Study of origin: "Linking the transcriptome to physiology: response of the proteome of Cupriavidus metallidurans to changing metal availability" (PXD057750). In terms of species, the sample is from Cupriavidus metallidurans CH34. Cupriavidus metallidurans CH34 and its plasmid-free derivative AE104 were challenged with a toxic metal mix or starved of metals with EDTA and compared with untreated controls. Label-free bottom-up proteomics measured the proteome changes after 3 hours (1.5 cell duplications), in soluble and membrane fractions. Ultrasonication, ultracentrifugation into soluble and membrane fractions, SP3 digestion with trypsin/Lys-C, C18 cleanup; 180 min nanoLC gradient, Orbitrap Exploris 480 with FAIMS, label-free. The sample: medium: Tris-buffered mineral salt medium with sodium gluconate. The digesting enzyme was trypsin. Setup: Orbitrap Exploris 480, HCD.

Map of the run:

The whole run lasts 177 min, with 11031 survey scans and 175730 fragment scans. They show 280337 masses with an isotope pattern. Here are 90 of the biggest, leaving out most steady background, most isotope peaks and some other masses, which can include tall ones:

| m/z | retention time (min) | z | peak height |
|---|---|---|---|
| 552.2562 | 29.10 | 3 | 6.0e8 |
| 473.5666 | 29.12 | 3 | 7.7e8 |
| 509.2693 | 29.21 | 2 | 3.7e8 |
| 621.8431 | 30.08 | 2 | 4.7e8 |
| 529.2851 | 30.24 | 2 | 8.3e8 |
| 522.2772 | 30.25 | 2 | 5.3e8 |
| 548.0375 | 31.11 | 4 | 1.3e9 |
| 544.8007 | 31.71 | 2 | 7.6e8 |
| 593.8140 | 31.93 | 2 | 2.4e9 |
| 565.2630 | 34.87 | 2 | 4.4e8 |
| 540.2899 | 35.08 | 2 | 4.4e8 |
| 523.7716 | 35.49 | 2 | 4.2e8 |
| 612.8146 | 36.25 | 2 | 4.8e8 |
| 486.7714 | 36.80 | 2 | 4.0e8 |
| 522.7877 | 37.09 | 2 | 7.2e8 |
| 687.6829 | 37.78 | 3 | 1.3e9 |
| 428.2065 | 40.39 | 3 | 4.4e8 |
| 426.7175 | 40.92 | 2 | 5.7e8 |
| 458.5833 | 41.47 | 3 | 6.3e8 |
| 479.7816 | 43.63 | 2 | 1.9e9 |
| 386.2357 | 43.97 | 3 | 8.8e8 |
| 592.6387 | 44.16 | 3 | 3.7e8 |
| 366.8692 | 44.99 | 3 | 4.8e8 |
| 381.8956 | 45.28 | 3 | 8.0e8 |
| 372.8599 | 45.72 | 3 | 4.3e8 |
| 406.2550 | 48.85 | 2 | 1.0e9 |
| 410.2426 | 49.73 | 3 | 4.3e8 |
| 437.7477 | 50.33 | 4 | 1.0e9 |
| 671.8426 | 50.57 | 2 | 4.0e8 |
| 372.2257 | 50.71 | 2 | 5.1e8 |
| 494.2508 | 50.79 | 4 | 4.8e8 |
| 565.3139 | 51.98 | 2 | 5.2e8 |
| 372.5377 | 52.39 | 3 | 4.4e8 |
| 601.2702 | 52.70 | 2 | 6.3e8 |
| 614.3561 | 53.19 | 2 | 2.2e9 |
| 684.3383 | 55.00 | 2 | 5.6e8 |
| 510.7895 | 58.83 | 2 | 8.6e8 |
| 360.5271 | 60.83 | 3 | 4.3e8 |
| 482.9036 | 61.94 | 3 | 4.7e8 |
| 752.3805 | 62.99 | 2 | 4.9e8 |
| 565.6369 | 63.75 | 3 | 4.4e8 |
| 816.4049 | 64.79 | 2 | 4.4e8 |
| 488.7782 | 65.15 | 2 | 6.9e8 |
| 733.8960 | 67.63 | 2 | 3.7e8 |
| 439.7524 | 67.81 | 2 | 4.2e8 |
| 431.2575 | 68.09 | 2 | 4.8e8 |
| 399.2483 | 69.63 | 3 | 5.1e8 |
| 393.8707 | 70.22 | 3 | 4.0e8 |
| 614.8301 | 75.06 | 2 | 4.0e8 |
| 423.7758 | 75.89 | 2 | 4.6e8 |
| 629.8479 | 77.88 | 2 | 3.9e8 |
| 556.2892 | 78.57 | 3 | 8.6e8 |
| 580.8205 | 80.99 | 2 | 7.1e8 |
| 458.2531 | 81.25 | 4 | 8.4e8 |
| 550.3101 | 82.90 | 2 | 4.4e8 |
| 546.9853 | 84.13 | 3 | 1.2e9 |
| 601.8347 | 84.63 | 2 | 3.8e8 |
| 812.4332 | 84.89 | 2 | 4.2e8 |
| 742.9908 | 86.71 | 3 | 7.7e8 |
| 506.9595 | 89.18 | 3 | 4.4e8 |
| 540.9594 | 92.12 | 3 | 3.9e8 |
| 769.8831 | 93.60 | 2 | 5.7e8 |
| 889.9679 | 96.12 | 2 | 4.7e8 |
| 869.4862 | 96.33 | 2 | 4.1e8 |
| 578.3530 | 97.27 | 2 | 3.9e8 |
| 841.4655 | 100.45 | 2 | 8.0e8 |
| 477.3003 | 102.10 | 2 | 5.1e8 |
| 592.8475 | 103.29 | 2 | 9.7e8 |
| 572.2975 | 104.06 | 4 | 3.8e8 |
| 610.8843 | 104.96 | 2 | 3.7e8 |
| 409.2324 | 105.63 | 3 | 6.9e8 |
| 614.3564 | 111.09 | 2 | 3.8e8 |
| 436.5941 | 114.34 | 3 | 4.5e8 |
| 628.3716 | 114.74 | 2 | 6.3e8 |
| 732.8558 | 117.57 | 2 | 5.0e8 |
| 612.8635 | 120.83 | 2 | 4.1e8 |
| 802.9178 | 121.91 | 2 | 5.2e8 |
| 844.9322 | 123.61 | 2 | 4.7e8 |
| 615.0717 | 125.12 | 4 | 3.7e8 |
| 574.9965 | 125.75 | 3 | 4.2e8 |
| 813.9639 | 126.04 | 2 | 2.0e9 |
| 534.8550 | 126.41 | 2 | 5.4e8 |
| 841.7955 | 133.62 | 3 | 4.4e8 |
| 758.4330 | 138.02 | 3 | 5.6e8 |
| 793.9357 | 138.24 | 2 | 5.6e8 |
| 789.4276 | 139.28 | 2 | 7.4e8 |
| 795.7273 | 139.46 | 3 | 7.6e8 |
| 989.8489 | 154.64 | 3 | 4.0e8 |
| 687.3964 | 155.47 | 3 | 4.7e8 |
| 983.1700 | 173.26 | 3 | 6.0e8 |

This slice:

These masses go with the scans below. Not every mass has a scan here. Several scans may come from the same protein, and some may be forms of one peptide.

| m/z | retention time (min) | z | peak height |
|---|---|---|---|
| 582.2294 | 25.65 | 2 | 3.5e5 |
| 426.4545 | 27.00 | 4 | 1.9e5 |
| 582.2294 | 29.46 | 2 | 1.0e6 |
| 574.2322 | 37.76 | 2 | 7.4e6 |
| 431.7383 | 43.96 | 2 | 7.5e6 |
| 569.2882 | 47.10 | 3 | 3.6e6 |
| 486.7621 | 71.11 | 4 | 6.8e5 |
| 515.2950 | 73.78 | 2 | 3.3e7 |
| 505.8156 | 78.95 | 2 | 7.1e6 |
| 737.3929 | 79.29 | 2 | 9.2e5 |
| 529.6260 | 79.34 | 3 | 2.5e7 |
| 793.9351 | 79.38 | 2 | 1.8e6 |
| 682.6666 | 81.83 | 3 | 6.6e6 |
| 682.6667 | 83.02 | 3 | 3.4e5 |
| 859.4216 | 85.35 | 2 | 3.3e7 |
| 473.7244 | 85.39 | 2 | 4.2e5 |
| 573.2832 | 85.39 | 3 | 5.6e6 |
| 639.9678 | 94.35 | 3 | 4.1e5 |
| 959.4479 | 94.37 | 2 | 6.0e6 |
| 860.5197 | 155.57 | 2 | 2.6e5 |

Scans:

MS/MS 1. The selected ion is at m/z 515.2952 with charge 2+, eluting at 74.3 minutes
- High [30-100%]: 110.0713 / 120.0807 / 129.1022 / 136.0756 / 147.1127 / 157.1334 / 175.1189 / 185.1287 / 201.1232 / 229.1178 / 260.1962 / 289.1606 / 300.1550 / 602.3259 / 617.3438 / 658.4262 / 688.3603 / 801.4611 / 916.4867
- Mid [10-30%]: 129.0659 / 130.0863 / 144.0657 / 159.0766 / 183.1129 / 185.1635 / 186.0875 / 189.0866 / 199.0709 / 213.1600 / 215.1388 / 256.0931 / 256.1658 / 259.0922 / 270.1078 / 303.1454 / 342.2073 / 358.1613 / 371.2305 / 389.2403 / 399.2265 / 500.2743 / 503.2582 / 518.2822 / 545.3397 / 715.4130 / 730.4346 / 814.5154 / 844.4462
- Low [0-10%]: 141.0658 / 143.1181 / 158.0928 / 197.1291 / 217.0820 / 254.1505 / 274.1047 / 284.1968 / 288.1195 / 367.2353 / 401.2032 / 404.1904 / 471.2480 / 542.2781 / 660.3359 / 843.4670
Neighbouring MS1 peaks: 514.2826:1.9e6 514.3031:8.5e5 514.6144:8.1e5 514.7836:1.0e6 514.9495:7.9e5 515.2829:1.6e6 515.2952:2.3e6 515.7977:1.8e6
Leading candidate: IDALVEELK
ID confidence: 0.99
Also possible: -
Peak identities:
mz,ion
129.1022,y1-H2O
130.0863,y1-NH3
147.1127,y1
201.1232,a2
229.1178,b2
260.1962,y2
284.1968,int ALV
300.1550,b3
358.1613,int VEE
371.2305,y3-H2O
389.2403,y3
399.2265,int DALV
500.2743,y4-H2O
518.2822,y4
617.3438,y5
730.4346,y6
801.4611,y7
916.4867,y8

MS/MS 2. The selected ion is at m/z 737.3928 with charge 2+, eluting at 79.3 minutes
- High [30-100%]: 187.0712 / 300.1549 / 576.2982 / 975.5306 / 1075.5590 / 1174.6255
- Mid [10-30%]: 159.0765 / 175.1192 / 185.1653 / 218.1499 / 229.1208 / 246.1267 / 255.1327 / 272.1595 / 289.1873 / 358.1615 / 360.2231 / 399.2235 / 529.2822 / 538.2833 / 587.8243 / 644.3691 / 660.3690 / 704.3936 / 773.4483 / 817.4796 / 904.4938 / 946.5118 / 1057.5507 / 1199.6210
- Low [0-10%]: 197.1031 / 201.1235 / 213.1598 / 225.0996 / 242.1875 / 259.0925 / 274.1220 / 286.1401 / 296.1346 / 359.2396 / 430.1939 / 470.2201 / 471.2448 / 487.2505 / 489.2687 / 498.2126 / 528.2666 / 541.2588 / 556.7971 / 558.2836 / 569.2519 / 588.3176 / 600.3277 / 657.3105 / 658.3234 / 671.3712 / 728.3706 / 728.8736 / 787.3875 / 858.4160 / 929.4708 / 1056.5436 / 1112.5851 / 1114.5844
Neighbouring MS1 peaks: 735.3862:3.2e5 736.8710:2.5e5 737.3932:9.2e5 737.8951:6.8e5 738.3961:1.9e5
Leading candidate: DALVEELKSEAAAK
ID confidence: 0.99
Also possible: -
Peak identities:
mz,ion
159.0765,a2
185.1653,int LV-CO
187.0712,b2
201.1235,y2-NH3
213.1598,int LV
218.1499,y2
242.1875,int LK
259.0925,int EE
272.1595,a3
289.1873,y3
300.1549,b3
358.1615,int VEE
360.2231,y4
399.2235,b4
471.2448,int LVEE
489.2687,y5
528.2666,b5
529.2822,y10-H2O^2
538.2833,y10^2
558.2836,y6-H2O
576.2982,y6
587.8243,y11^2
644.3691,y12^2
657.3105,b6
671.3712,y13-NH3^2
704.3936,y7
728.8736,prec-NH3^2
817.4796,y8
946.5118,y9
1057.5507,y10-H2O
1075.5590,y10
1174.6255,y11

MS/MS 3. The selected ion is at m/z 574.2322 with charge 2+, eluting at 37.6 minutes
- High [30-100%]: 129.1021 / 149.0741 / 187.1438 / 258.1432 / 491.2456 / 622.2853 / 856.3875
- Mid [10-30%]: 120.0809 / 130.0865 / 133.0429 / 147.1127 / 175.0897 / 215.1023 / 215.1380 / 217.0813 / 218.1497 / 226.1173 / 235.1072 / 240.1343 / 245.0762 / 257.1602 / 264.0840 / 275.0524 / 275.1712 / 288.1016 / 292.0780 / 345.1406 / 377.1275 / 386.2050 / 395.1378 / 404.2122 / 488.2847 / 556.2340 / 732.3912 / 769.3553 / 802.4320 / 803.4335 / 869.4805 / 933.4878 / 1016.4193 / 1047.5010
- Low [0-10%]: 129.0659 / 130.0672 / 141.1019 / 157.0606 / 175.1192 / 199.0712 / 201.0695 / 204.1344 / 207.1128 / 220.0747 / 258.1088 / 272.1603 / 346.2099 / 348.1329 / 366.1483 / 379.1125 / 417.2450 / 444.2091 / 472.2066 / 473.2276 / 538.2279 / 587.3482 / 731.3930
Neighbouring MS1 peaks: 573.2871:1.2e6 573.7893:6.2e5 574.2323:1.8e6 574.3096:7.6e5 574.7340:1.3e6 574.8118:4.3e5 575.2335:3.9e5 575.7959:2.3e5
Leading candidate: MC(+57.02)SFMSEQK
ID confidence: 0.99
Also possible: -
Peak identities:
mz,ion
120.0809,immonium F
129.1021,y1-H2O
130.0865,y1-NH3
133.0429,immonium C(cam)
147.1127,y1
257.1602,y2-H2O
258.1432,y2-NH3
264.0840,a2
275.1712,y2
292.0780,b2
345.1406,int SEQ
366.1483,int SFM
377.1275,int C(+57.02)SF-H2O
379.1125,b3
386.2050,y3-H2O
395.1378,int C(+57.02)SF
404.2122,y3
491.2456,y4
622.2853,y5
769.3553,y6
856.3875,y7
1016.4193,y8
Probable co-eluting peptide: TIGAAM(+15.99)VAAGAAK, charge 2, m/z 574.31; its peaks: b2 215.1380, y2 218.1497, b3 272.1603, y4 346.2099, y5 417.2450, y6 488.2847, y7 587.3482, y11 933.4878

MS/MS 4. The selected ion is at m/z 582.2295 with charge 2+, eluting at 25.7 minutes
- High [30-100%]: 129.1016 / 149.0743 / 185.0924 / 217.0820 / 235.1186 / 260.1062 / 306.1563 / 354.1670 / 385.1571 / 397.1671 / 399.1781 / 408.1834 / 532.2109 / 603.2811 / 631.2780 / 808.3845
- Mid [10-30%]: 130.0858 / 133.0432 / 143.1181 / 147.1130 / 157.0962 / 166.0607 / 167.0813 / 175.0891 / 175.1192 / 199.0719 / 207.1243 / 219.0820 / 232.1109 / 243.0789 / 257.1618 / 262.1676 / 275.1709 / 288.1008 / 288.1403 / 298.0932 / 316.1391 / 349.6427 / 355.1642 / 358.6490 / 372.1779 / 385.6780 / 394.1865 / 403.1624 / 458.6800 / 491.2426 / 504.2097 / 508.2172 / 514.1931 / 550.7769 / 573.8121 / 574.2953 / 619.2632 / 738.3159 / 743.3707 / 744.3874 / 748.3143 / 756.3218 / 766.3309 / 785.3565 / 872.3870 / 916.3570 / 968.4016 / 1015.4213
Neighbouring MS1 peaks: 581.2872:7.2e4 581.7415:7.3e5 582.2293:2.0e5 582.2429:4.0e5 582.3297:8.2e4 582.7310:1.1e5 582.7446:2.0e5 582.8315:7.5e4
Relative to scan 3, this peptide measures about 15.99 Da heavier. The peaks in common include that scan's y1, y2 and y4. Shifted by that mass: scan 3's y6 to 785.3565, y7 to 872.3870.
Leading candidate: MC(+57.02)SFM(+15.99)SEQK
ID confidence: 0.85
Also possible: anything else, probability 0.15
Peak identities:
mz,ion
129.1016,y1-H2O
130.0858,y1-NH3
133.0432,immonium C(cam)
147.1130,y1
257.1618,y2-H2O
275.1709,y2
491.2426,y4
785.3565,y6
808.3845,y7-CH4SO
872.3870,y7

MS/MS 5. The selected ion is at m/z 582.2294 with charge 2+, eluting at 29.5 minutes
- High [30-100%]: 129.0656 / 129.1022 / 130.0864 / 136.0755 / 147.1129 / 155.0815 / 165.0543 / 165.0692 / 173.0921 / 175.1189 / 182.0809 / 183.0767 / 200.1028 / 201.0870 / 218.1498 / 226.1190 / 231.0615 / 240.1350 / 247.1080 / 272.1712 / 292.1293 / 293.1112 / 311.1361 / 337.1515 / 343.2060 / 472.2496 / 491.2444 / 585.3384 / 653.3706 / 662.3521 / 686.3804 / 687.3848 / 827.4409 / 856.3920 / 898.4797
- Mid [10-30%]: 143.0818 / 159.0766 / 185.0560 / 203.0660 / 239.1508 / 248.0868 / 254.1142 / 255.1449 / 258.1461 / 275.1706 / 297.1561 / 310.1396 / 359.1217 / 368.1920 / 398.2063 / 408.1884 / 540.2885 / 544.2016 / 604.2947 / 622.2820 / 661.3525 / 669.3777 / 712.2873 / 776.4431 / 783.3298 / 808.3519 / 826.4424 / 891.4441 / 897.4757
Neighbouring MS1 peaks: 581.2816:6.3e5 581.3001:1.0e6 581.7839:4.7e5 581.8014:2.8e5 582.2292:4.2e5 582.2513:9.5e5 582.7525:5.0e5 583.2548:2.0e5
Same precursor as scan 4, but 4 min later. A modification may sit on another residue here, which would move the fragments between the two sites. The peaks in common include that scan's y1, y2 and y4.
Leading candidate: M(+15.99)C(+57.02)SFMSEQK
ID confidence: 0.90
Also possible: -
Peak identities:
mz,ion
129.1022,y1-H2O
130.0864,y1-NH3
147.1129,y1
258.1461,y2-NH3
275.1706,y2
491.2444,y4
622.2820,y5
856.3920,y7

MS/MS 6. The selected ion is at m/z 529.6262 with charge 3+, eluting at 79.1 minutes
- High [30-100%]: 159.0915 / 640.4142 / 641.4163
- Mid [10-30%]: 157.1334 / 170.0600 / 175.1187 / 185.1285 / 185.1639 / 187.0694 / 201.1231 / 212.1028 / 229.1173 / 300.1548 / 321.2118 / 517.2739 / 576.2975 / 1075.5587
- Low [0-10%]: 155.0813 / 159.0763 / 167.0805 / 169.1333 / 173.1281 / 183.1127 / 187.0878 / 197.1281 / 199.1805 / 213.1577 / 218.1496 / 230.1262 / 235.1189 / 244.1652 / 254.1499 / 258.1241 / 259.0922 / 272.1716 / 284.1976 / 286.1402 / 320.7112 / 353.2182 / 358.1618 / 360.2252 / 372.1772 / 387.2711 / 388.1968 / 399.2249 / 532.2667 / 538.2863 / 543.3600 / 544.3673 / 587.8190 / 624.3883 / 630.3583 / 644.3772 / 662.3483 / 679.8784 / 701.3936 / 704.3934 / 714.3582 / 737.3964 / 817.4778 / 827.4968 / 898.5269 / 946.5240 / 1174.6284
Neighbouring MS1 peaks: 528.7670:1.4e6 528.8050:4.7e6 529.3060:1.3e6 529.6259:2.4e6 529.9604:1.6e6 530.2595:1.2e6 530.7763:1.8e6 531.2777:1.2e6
Against scan 2, the neutral mass is about 113.09 Da heavier. Recurring here: scan 2's y6, y7, y8, y9, y10, y10^2, y11 and y11^2. Moved by the same mass: scan 2's b2 to 300.1548 (b3 here).
Leading candidate: IDALVEELKSEAAAK
ID confidence: 0.99
Also possible: -
Peak identities:
mz,ion
201.1231,a2
218.1496,y2
229.1173,b2
284.1976,int ALV
300.1548,b3
358.1618,int VEE
360.2252,y4
372.1772,int EEL
399.2249,int DALV
538.2863,y10^2
576.2975,y6
587.8190,y11^2
679.8784,y13^2
704.3934,y7
737.3964,y14^2
817.4778,y8
946.5240,y9
1075.5587,y10
1174.6284,y11

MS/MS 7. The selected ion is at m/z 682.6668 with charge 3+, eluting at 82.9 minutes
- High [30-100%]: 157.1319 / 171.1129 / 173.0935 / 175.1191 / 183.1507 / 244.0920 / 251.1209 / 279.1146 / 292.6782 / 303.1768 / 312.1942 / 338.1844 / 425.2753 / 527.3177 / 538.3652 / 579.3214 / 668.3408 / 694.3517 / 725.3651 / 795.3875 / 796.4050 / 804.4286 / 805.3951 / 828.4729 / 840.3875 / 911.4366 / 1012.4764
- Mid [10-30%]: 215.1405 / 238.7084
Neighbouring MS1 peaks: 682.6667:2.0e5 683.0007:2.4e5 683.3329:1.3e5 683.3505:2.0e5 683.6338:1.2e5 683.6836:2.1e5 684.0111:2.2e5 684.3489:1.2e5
Leading candidate: KLGIDYNETTADGC(+57.02)FTLK
ID confidence: 0.90
Also possible: -
Peak identities:
mz,ion
244.0920,int ADG
527.3177,b5
668.3408,y5
725.3651,y6
804.4286,b7
840.3875,y7
911.4366,y8
1012.4764,y9

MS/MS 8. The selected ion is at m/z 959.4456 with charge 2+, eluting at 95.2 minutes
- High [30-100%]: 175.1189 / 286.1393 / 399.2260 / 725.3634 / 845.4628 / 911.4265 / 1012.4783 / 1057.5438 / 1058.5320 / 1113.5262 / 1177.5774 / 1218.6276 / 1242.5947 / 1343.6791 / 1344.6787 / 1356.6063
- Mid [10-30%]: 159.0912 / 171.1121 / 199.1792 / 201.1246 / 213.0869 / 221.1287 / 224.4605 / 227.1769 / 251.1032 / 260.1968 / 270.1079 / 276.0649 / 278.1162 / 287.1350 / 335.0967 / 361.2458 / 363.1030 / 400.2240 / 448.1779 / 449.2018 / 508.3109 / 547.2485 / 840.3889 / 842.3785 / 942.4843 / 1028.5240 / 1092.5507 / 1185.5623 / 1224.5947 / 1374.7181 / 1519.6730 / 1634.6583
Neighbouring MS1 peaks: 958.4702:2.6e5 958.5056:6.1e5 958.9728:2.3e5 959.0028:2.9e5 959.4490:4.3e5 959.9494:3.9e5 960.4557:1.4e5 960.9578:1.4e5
Compared with scan 7, this peptide measures about 128.10 Da lighter. Shared peaks include that scan's y6, y7, y8 and y9. Moved by the same mass: that scan's b5 to 399.2260 (b4 here).
Leading candidate: LGIDYNETTADGC(+57.02)FTLK
ID confidence: 0.99
Also possible: -
Peak identities:
mz,ion
171.1121,b2
260.1968,y2
286.1393,int GID
361.2458,y3
399.2260,b4
449.2018,int GIDY
508.3109,y4
725.3634,y6
840.3889,y7
911.4265,y8
1012.4783,y9
1113.5262,y10
1356.6063,y12
1519.6730,y13

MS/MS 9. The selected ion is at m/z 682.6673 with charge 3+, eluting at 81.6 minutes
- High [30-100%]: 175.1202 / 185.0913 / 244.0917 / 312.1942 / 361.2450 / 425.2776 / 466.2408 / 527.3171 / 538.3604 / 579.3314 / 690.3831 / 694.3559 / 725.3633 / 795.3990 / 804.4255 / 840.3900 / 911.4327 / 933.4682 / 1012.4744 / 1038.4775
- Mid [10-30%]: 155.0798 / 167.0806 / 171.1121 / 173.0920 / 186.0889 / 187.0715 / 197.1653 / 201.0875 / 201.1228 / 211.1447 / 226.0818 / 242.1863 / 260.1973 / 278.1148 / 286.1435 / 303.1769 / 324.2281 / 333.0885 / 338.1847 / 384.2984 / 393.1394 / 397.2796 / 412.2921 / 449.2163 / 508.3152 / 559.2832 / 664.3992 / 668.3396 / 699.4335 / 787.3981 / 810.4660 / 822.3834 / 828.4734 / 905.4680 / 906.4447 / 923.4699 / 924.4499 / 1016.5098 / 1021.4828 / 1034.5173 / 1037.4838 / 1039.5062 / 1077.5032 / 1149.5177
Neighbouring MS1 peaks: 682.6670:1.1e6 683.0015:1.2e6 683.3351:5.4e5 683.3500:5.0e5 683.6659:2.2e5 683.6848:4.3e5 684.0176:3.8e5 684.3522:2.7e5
The same precursor as scan 7. The peaks in common include that scan's b5, b7, y5, y6, y7, y8 and y9.
Leading candidate: KLGIDYNETTADGC(+57.02)FTLK
ID confidence: 0.99
Also possible: -
Peak identities:
mz,ion
155.0798,int TA-H2O
171.1121,int LG
173.0920,int TA
187.0715,int AD
226.0818,int NE-H2O
242.1863,b2
244.0917,int NE
260.1973,y2
278.1148,int YN
333.0885,int DGC(+57.02)
361.2450,y3
384.2984,a4
393.1394,int DYN
412.2921,b4
508.3152,y4
527.3171,b5
559.2832,b10-H2O^2
668.3396,y5
690.3831,b6
725.3633,y6
787.3981,b7-NH3
804.4255,b7
822.3834,y7-H2O
840.3900,y7
905.4680,a8
911.4327,y8
933.4682,b8
1012.4744,y9
1016.5098,b9-H2O
1034.5173,b9
Probable co-eluting peptide: TPLIISGQAENQTDLYQR, charge 3, m/z 683.02; its peaks: y1 175.1202, y2 303.1769, b3 312.1942, b4 425.2776, y3 466.2408, b5 538.3604, y5 694.3559, y6 795.3990

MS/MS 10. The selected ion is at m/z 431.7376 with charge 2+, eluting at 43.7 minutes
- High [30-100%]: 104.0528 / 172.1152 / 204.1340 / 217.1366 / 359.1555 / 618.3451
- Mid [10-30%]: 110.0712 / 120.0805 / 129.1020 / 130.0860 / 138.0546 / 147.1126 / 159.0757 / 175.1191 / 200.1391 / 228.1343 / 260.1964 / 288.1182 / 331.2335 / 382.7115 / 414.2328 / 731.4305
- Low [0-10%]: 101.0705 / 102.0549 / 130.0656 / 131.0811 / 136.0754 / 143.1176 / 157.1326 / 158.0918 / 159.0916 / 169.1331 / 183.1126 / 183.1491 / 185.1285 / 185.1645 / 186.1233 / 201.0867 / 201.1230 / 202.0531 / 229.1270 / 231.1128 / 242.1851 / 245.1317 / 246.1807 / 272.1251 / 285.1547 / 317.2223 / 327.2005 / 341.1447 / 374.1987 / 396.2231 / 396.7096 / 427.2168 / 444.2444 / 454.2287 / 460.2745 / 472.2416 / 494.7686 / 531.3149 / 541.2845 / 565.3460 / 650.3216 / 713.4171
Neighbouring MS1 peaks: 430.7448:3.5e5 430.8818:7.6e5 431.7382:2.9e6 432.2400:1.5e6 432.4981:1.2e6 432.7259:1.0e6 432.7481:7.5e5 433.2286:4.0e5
Leading candidate: MLSAEALK
ID confidence: 0.99
Also possible: -
Peak identities:
mz,ion
102.0549,immonium E
104.0528,immonium M
129.1020,y1-H2O
130.0860,y1-NH3
147.1126,y1
217.1366,a2
242.1851,y2-H2O
245.1317,b2
260.1964,y2
272.1251,int AEA
288.1182,int SAE
331.2335,y3
359.1555,int SAEA
460.2745,y4
531.3149,y5
618.3451,y6
713.4171,y7-H2O
731.4305,y7

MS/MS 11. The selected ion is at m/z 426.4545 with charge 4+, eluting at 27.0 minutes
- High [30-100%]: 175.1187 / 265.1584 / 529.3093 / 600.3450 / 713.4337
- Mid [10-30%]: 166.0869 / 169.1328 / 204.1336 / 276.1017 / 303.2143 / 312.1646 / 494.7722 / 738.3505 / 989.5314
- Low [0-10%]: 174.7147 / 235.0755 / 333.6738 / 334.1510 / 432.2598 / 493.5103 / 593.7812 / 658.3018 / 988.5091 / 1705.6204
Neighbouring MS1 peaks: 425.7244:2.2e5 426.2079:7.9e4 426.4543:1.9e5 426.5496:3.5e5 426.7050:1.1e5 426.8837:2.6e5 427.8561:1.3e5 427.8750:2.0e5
Leading candidate: unknown

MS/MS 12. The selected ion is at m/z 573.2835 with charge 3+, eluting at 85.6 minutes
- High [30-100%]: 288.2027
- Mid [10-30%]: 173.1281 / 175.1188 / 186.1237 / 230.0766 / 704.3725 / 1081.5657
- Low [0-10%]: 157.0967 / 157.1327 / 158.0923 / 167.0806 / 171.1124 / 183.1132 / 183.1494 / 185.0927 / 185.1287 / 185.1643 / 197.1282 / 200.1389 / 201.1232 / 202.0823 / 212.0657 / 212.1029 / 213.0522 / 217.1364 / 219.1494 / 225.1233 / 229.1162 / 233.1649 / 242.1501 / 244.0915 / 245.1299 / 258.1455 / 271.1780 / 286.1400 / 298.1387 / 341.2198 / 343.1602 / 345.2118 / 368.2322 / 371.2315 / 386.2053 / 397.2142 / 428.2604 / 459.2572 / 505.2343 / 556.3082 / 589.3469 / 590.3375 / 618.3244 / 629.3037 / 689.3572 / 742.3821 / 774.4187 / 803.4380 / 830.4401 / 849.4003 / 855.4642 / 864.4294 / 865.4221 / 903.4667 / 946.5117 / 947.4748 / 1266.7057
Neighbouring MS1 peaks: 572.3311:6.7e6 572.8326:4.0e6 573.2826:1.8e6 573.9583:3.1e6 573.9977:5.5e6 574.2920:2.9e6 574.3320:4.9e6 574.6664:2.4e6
Leading candidate: LAVC(+57.02)TNLPC(+57.02)ALSGGER
ID confidence: 0.90
Also possible: -
Peak identities:
mz,ion
157.1327,a2
158.0923,y1-NH3
175.1188,y1
185.1287,b2
505.2343,y5
618.3244,y6
629.3037,y12-NH3^2
689.3572,y7
849.4003,y8

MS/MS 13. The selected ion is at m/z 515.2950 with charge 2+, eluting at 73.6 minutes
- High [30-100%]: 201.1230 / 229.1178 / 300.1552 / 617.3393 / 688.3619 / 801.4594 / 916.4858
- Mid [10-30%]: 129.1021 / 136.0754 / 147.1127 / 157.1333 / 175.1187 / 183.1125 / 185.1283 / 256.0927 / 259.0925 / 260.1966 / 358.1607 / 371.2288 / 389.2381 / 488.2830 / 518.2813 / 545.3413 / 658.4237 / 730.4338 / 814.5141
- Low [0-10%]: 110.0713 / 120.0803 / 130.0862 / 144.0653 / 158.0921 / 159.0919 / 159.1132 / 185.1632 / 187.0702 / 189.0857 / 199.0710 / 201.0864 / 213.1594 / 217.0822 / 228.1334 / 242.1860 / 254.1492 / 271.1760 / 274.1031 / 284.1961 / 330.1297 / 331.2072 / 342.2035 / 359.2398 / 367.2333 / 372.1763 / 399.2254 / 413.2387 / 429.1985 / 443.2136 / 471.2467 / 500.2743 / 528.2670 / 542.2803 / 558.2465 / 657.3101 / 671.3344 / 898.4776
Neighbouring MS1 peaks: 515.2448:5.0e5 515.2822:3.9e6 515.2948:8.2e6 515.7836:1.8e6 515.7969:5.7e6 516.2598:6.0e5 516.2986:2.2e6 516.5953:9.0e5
The same precursor as scan 1. Recurring here: scan 1's b2, b3, y1, y2, y3, y4 and y6.
Leading candidate: IDALVEELK
ID confidence: 0.99
Also possible: -
Peak identities:
mz,ion
129.1021,y1-H2O
130.0862,y1-NH3
147.1127,y1
157.1333,int AL-CO
185.1283,int AL
185.1632,int LV-CO
187.0702,int DA
201.1230,a2
213.1594,int LV
229.1178,b2
242.1860,y2-H2O
259.0925,int EE
260.1966,y2
284.1961,int ALV
300.1552,b3
358.1607,int VEE
371.2288,y3-H2O
372.1763,int EEL
389.2381,y3
399.2254,int DALV
413.2387,b4
471.2467,int LVEE
500.2743,y4-H2O
518.2813,y4
730.4338,y6
Probable co-eluting peptide: IDIAEELAR, charge 2, m/z 515.28; its peaks: y1 175.1187, b3 342.2035, y3 359.2398, y4 488.2830, b5 542.2803, y6 688.3619

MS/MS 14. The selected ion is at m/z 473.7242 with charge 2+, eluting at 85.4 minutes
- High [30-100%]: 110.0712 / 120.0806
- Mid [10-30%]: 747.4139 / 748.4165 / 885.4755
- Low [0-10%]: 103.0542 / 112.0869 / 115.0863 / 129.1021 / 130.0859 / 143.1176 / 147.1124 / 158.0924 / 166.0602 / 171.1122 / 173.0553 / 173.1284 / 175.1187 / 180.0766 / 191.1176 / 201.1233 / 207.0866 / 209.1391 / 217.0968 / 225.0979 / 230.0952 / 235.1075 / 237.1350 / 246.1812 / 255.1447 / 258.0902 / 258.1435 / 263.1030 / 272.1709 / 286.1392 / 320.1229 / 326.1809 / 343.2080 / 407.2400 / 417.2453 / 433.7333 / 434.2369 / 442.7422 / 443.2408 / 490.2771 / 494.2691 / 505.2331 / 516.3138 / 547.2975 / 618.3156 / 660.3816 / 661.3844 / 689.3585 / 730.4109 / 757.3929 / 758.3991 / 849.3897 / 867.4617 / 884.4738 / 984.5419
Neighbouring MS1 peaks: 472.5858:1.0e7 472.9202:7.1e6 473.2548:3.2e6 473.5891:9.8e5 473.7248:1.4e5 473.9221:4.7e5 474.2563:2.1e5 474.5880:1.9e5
Relative to scan 12, the neutral mass is about 771.39 Da lighter. The two peak together, so the shorter may have broken off the longer in the ion source. The peaks in common include scan 12's y1, y5, y6, y7 and y8.
Leading candidate: PC(+57.02)ALSGGER
ID confidence: 0.85
Also possible: anything else, probability 0.15
Peak identities:
mz,ion
112.0869,immonium R-NH3
158.0924,y1-NH3
175.1187,y1
230.0952,a2
258.0902,b2
505.2331,y5
618.3156,y6
689.3585,y7
849.3897,y8

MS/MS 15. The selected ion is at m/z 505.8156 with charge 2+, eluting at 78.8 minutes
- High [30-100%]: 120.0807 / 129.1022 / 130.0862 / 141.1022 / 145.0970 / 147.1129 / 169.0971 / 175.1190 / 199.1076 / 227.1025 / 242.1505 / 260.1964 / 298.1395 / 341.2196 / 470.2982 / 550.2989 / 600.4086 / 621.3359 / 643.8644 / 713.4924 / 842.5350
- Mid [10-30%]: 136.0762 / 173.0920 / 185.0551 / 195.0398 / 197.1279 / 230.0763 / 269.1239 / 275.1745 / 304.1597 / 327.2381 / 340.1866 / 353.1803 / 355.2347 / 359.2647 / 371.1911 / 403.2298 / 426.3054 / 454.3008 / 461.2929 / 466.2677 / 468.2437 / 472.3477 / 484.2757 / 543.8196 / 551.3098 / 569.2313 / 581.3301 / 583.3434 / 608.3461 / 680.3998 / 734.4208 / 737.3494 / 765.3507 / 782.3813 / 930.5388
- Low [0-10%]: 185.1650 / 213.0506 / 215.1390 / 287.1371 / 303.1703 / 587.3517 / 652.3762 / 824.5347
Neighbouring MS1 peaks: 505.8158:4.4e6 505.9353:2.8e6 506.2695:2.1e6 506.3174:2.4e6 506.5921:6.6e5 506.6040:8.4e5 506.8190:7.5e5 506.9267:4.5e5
Leading candidate: no peptide assigned
Several fragments fit a peptide of similar m/z: DNAERPVLAFVER, charge 3, m/z 505.94; its peaks: y1 175.1190, b2 230.0763, y2 304.1597, y3 403.2298, y4 550.2989, y5 621.3359, y6 734.4208, b7 782.3813, y8 930.5388

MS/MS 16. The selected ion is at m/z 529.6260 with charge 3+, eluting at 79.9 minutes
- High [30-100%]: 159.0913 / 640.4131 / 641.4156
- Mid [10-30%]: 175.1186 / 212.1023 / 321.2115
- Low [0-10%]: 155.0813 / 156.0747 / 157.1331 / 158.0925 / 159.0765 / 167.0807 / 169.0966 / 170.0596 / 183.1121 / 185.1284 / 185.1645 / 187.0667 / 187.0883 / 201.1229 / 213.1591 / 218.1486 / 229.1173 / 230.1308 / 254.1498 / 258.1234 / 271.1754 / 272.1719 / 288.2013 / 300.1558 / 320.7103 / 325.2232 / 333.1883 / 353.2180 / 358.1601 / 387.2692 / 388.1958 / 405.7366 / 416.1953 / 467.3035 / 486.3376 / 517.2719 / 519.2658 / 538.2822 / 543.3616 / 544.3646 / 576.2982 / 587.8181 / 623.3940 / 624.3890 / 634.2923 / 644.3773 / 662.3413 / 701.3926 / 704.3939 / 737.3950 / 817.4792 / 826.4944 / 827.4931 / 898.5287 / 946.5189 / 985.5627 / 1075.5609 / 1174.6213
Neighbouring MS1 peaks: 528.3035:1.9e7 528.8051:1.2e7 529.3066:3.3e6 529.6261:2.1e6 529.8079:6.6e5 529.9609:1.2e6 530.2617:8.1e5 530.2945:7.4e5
Same precursor as scan 6. The peaks in common include that scan's y7, y8, y9, y10, y10^2, y11, y11^2 and y14^2.
Leading candidate: IDALVEELKSEAAAK
ID confidence: 0.90
Also possible: -
Peak identities:
mz,ion
201.1229,a2
218.1486,y2
229.1173,b2
271.1754,y3-H2O
300.1558,b3
538.2822,y10^2
576.2982,y6
587.8181,y11^2
704.3939,y7
737.3950,y14^2
817.4792,y8
946.5189,y9
1075.5609,y10
1174.6213,y11
Probable co-eluting peptide: ASAWPGVVIR, charge 2, m/z 528.30; its peaks: b2 159.0765, y1 175.1186, y2 288.2013, y3 387.2692, b4 416.1953, y4 486.3376, y5 543.3616, y6 640.4131, y7 826.4944

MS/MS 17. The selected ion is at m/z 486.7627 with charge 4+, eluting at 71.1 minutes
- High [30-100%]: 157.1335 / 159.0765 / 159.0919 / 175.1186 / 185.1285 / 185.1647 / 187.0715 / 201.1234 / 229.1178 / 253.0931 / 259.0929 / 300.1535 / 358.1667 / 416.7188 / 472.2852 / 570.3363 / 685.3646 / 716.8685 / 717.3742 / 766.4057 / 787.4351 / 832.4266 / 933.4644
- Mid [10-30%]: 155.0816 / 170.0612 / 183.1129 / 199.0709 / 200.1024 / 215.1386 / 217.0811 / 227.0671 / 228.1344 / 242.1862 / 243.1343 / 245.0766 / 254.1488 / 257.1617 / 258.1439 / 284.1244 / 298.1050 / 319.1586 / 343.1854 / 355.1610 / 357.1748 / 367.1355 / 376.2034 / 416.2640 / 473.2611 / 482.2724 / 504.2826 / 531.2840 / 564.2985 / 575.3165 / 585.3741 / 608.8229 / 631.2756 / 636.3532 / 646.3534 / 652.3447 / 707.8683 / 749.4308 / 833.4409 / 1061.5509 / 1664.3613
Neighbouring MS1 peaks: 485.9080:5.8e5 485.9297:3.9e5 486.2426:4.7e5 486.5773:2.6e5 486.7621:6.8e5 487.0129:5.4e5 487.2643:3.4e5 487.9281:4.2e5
Against scan 6, this peptide measures about 357.16 Da heavier. The peaks in common include scan 6's b2 and b3. Shifted by that mass, divided by the ion's charge: that scan's y2 to 575.3165 (y5 here), y6 to 933.4644 (y9 here), y7 to 1061.5509 (y10 here), y10^2 to 716.8685 (y13^2 here), y11^2 to 766.4057 (y14^2 here).
Leading candidate: IDALVEELKSEAAAK(+57.02)GDK
ID confidence: 0.65
Also possible: IDALVEELKSEAAAKGDK(+57.02), probability 0.05; anything else, probability 0.30
Peak identities, assuming the first:
mz,ion
201.1234,a2
229.1178,b2
300.1535,b3
319.1586,y3
504.2826,y4
531.2840,y10^2
575.3165,y5
646.3534,y6
652.3447,y12^2
685.3646,b13^2
707.8683,y13-H2O^2
716.8685,y13^2
717.3742,y13^2 13C
766.4057,y14^2
833.4409,b16-NH3^2
933.4644,y9
1061.5509,y10

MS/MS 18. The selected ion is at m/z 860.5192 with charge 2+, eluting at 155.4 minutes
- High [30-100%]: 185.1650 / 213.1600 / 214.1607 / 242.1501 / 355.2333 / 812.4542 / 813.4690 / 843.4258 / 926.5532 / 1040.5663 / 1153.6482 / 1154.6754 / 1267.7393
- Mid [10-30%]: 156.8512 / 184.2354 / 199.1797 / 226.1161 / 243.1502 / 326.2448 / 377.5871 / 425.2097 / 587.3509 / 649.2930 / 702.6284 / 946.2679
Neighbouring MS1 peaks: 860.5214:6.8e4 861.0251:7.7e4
Leading candidate: LNSLKPRVPQIAEVR
ID confidence: 0.60
Also possible: anything else, probability 0.40
Peak identities:
mz,ion
587.3509,y5
812.4542,y7

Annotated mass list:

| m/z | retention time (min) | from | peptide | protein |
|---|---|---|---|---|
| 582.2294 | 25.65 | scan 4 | MC(+57.02)SFM(+15.99)SEQK | nuoE |
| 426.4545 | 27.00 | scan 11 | unlabelled | - |
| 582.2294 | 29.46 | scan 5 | M(+15.99)C(+57.02)SFMSEQK | nuoE |
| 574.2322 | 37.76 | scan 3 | MC(+57.02)SFMSEQK | nuoE |
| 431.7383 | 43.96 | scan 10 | MLSAEALK | nuoE |
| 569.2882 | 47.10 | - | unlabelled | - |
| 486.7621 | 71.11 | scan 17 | IDALVEELKSEAAAK(+57.02)GDK (uncertain) | nuoE, if the peptide is right |
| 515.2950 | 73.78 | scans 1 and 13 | IDALVEELK | nuoE |
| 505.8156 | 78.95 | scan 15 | unlabelled | - |
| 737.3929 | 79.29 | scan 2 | DALVEELKSEAAAK | nuoE |
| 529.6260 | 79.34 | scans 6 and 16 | IDALVEELKSEAAAK | nuoE |
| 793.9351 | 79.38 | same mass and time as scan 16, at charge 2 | IDALVEELKSEAAAK | nuoE |
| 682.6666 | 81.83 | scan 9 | KLGIDYNETTADGC(+57.02)FTLK | nuoE |
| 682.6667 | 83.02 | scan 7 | KLGIDYNETTADGC(+57.02)FTLK | nuoE |
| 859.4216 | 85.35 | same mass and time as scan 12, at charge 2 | LAVC(+57.02)TNLPC(+57.02)ALSGGER | nuoE |
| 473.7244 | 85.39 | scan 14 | PC(+57.02)ALSGGER | nuoE |
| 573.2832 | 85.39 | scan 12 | LAVC(+57.02)TNLPC(+57.02)ALSGGER | nuoE |
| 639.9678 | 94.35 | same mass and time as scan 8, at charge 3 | LGIDYNETTADGC(+57.02)FTLK | nuoE |
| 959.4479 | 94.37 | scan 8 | LGIDYNETTADGC(+57.02)FTLK | nuoE |
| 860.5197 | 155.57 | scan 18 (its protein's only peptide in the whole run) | LNSLKPRVPQIAEVR (uncertain) | puuE, if the peptide is right (rests on one peptide) |

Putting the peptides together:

- Scans 1, 2, 3, 4, 5, 6, 7, 8, 9, 10, 12, 13, 14 and 16: 9 peptides of NADH dehydrogenase chain E (nuoE, Q1LPV9). These scans cover residues 3-10, 81-96, 104-121 and 142-165 of its 168 residues. Scan 17 may belong here too.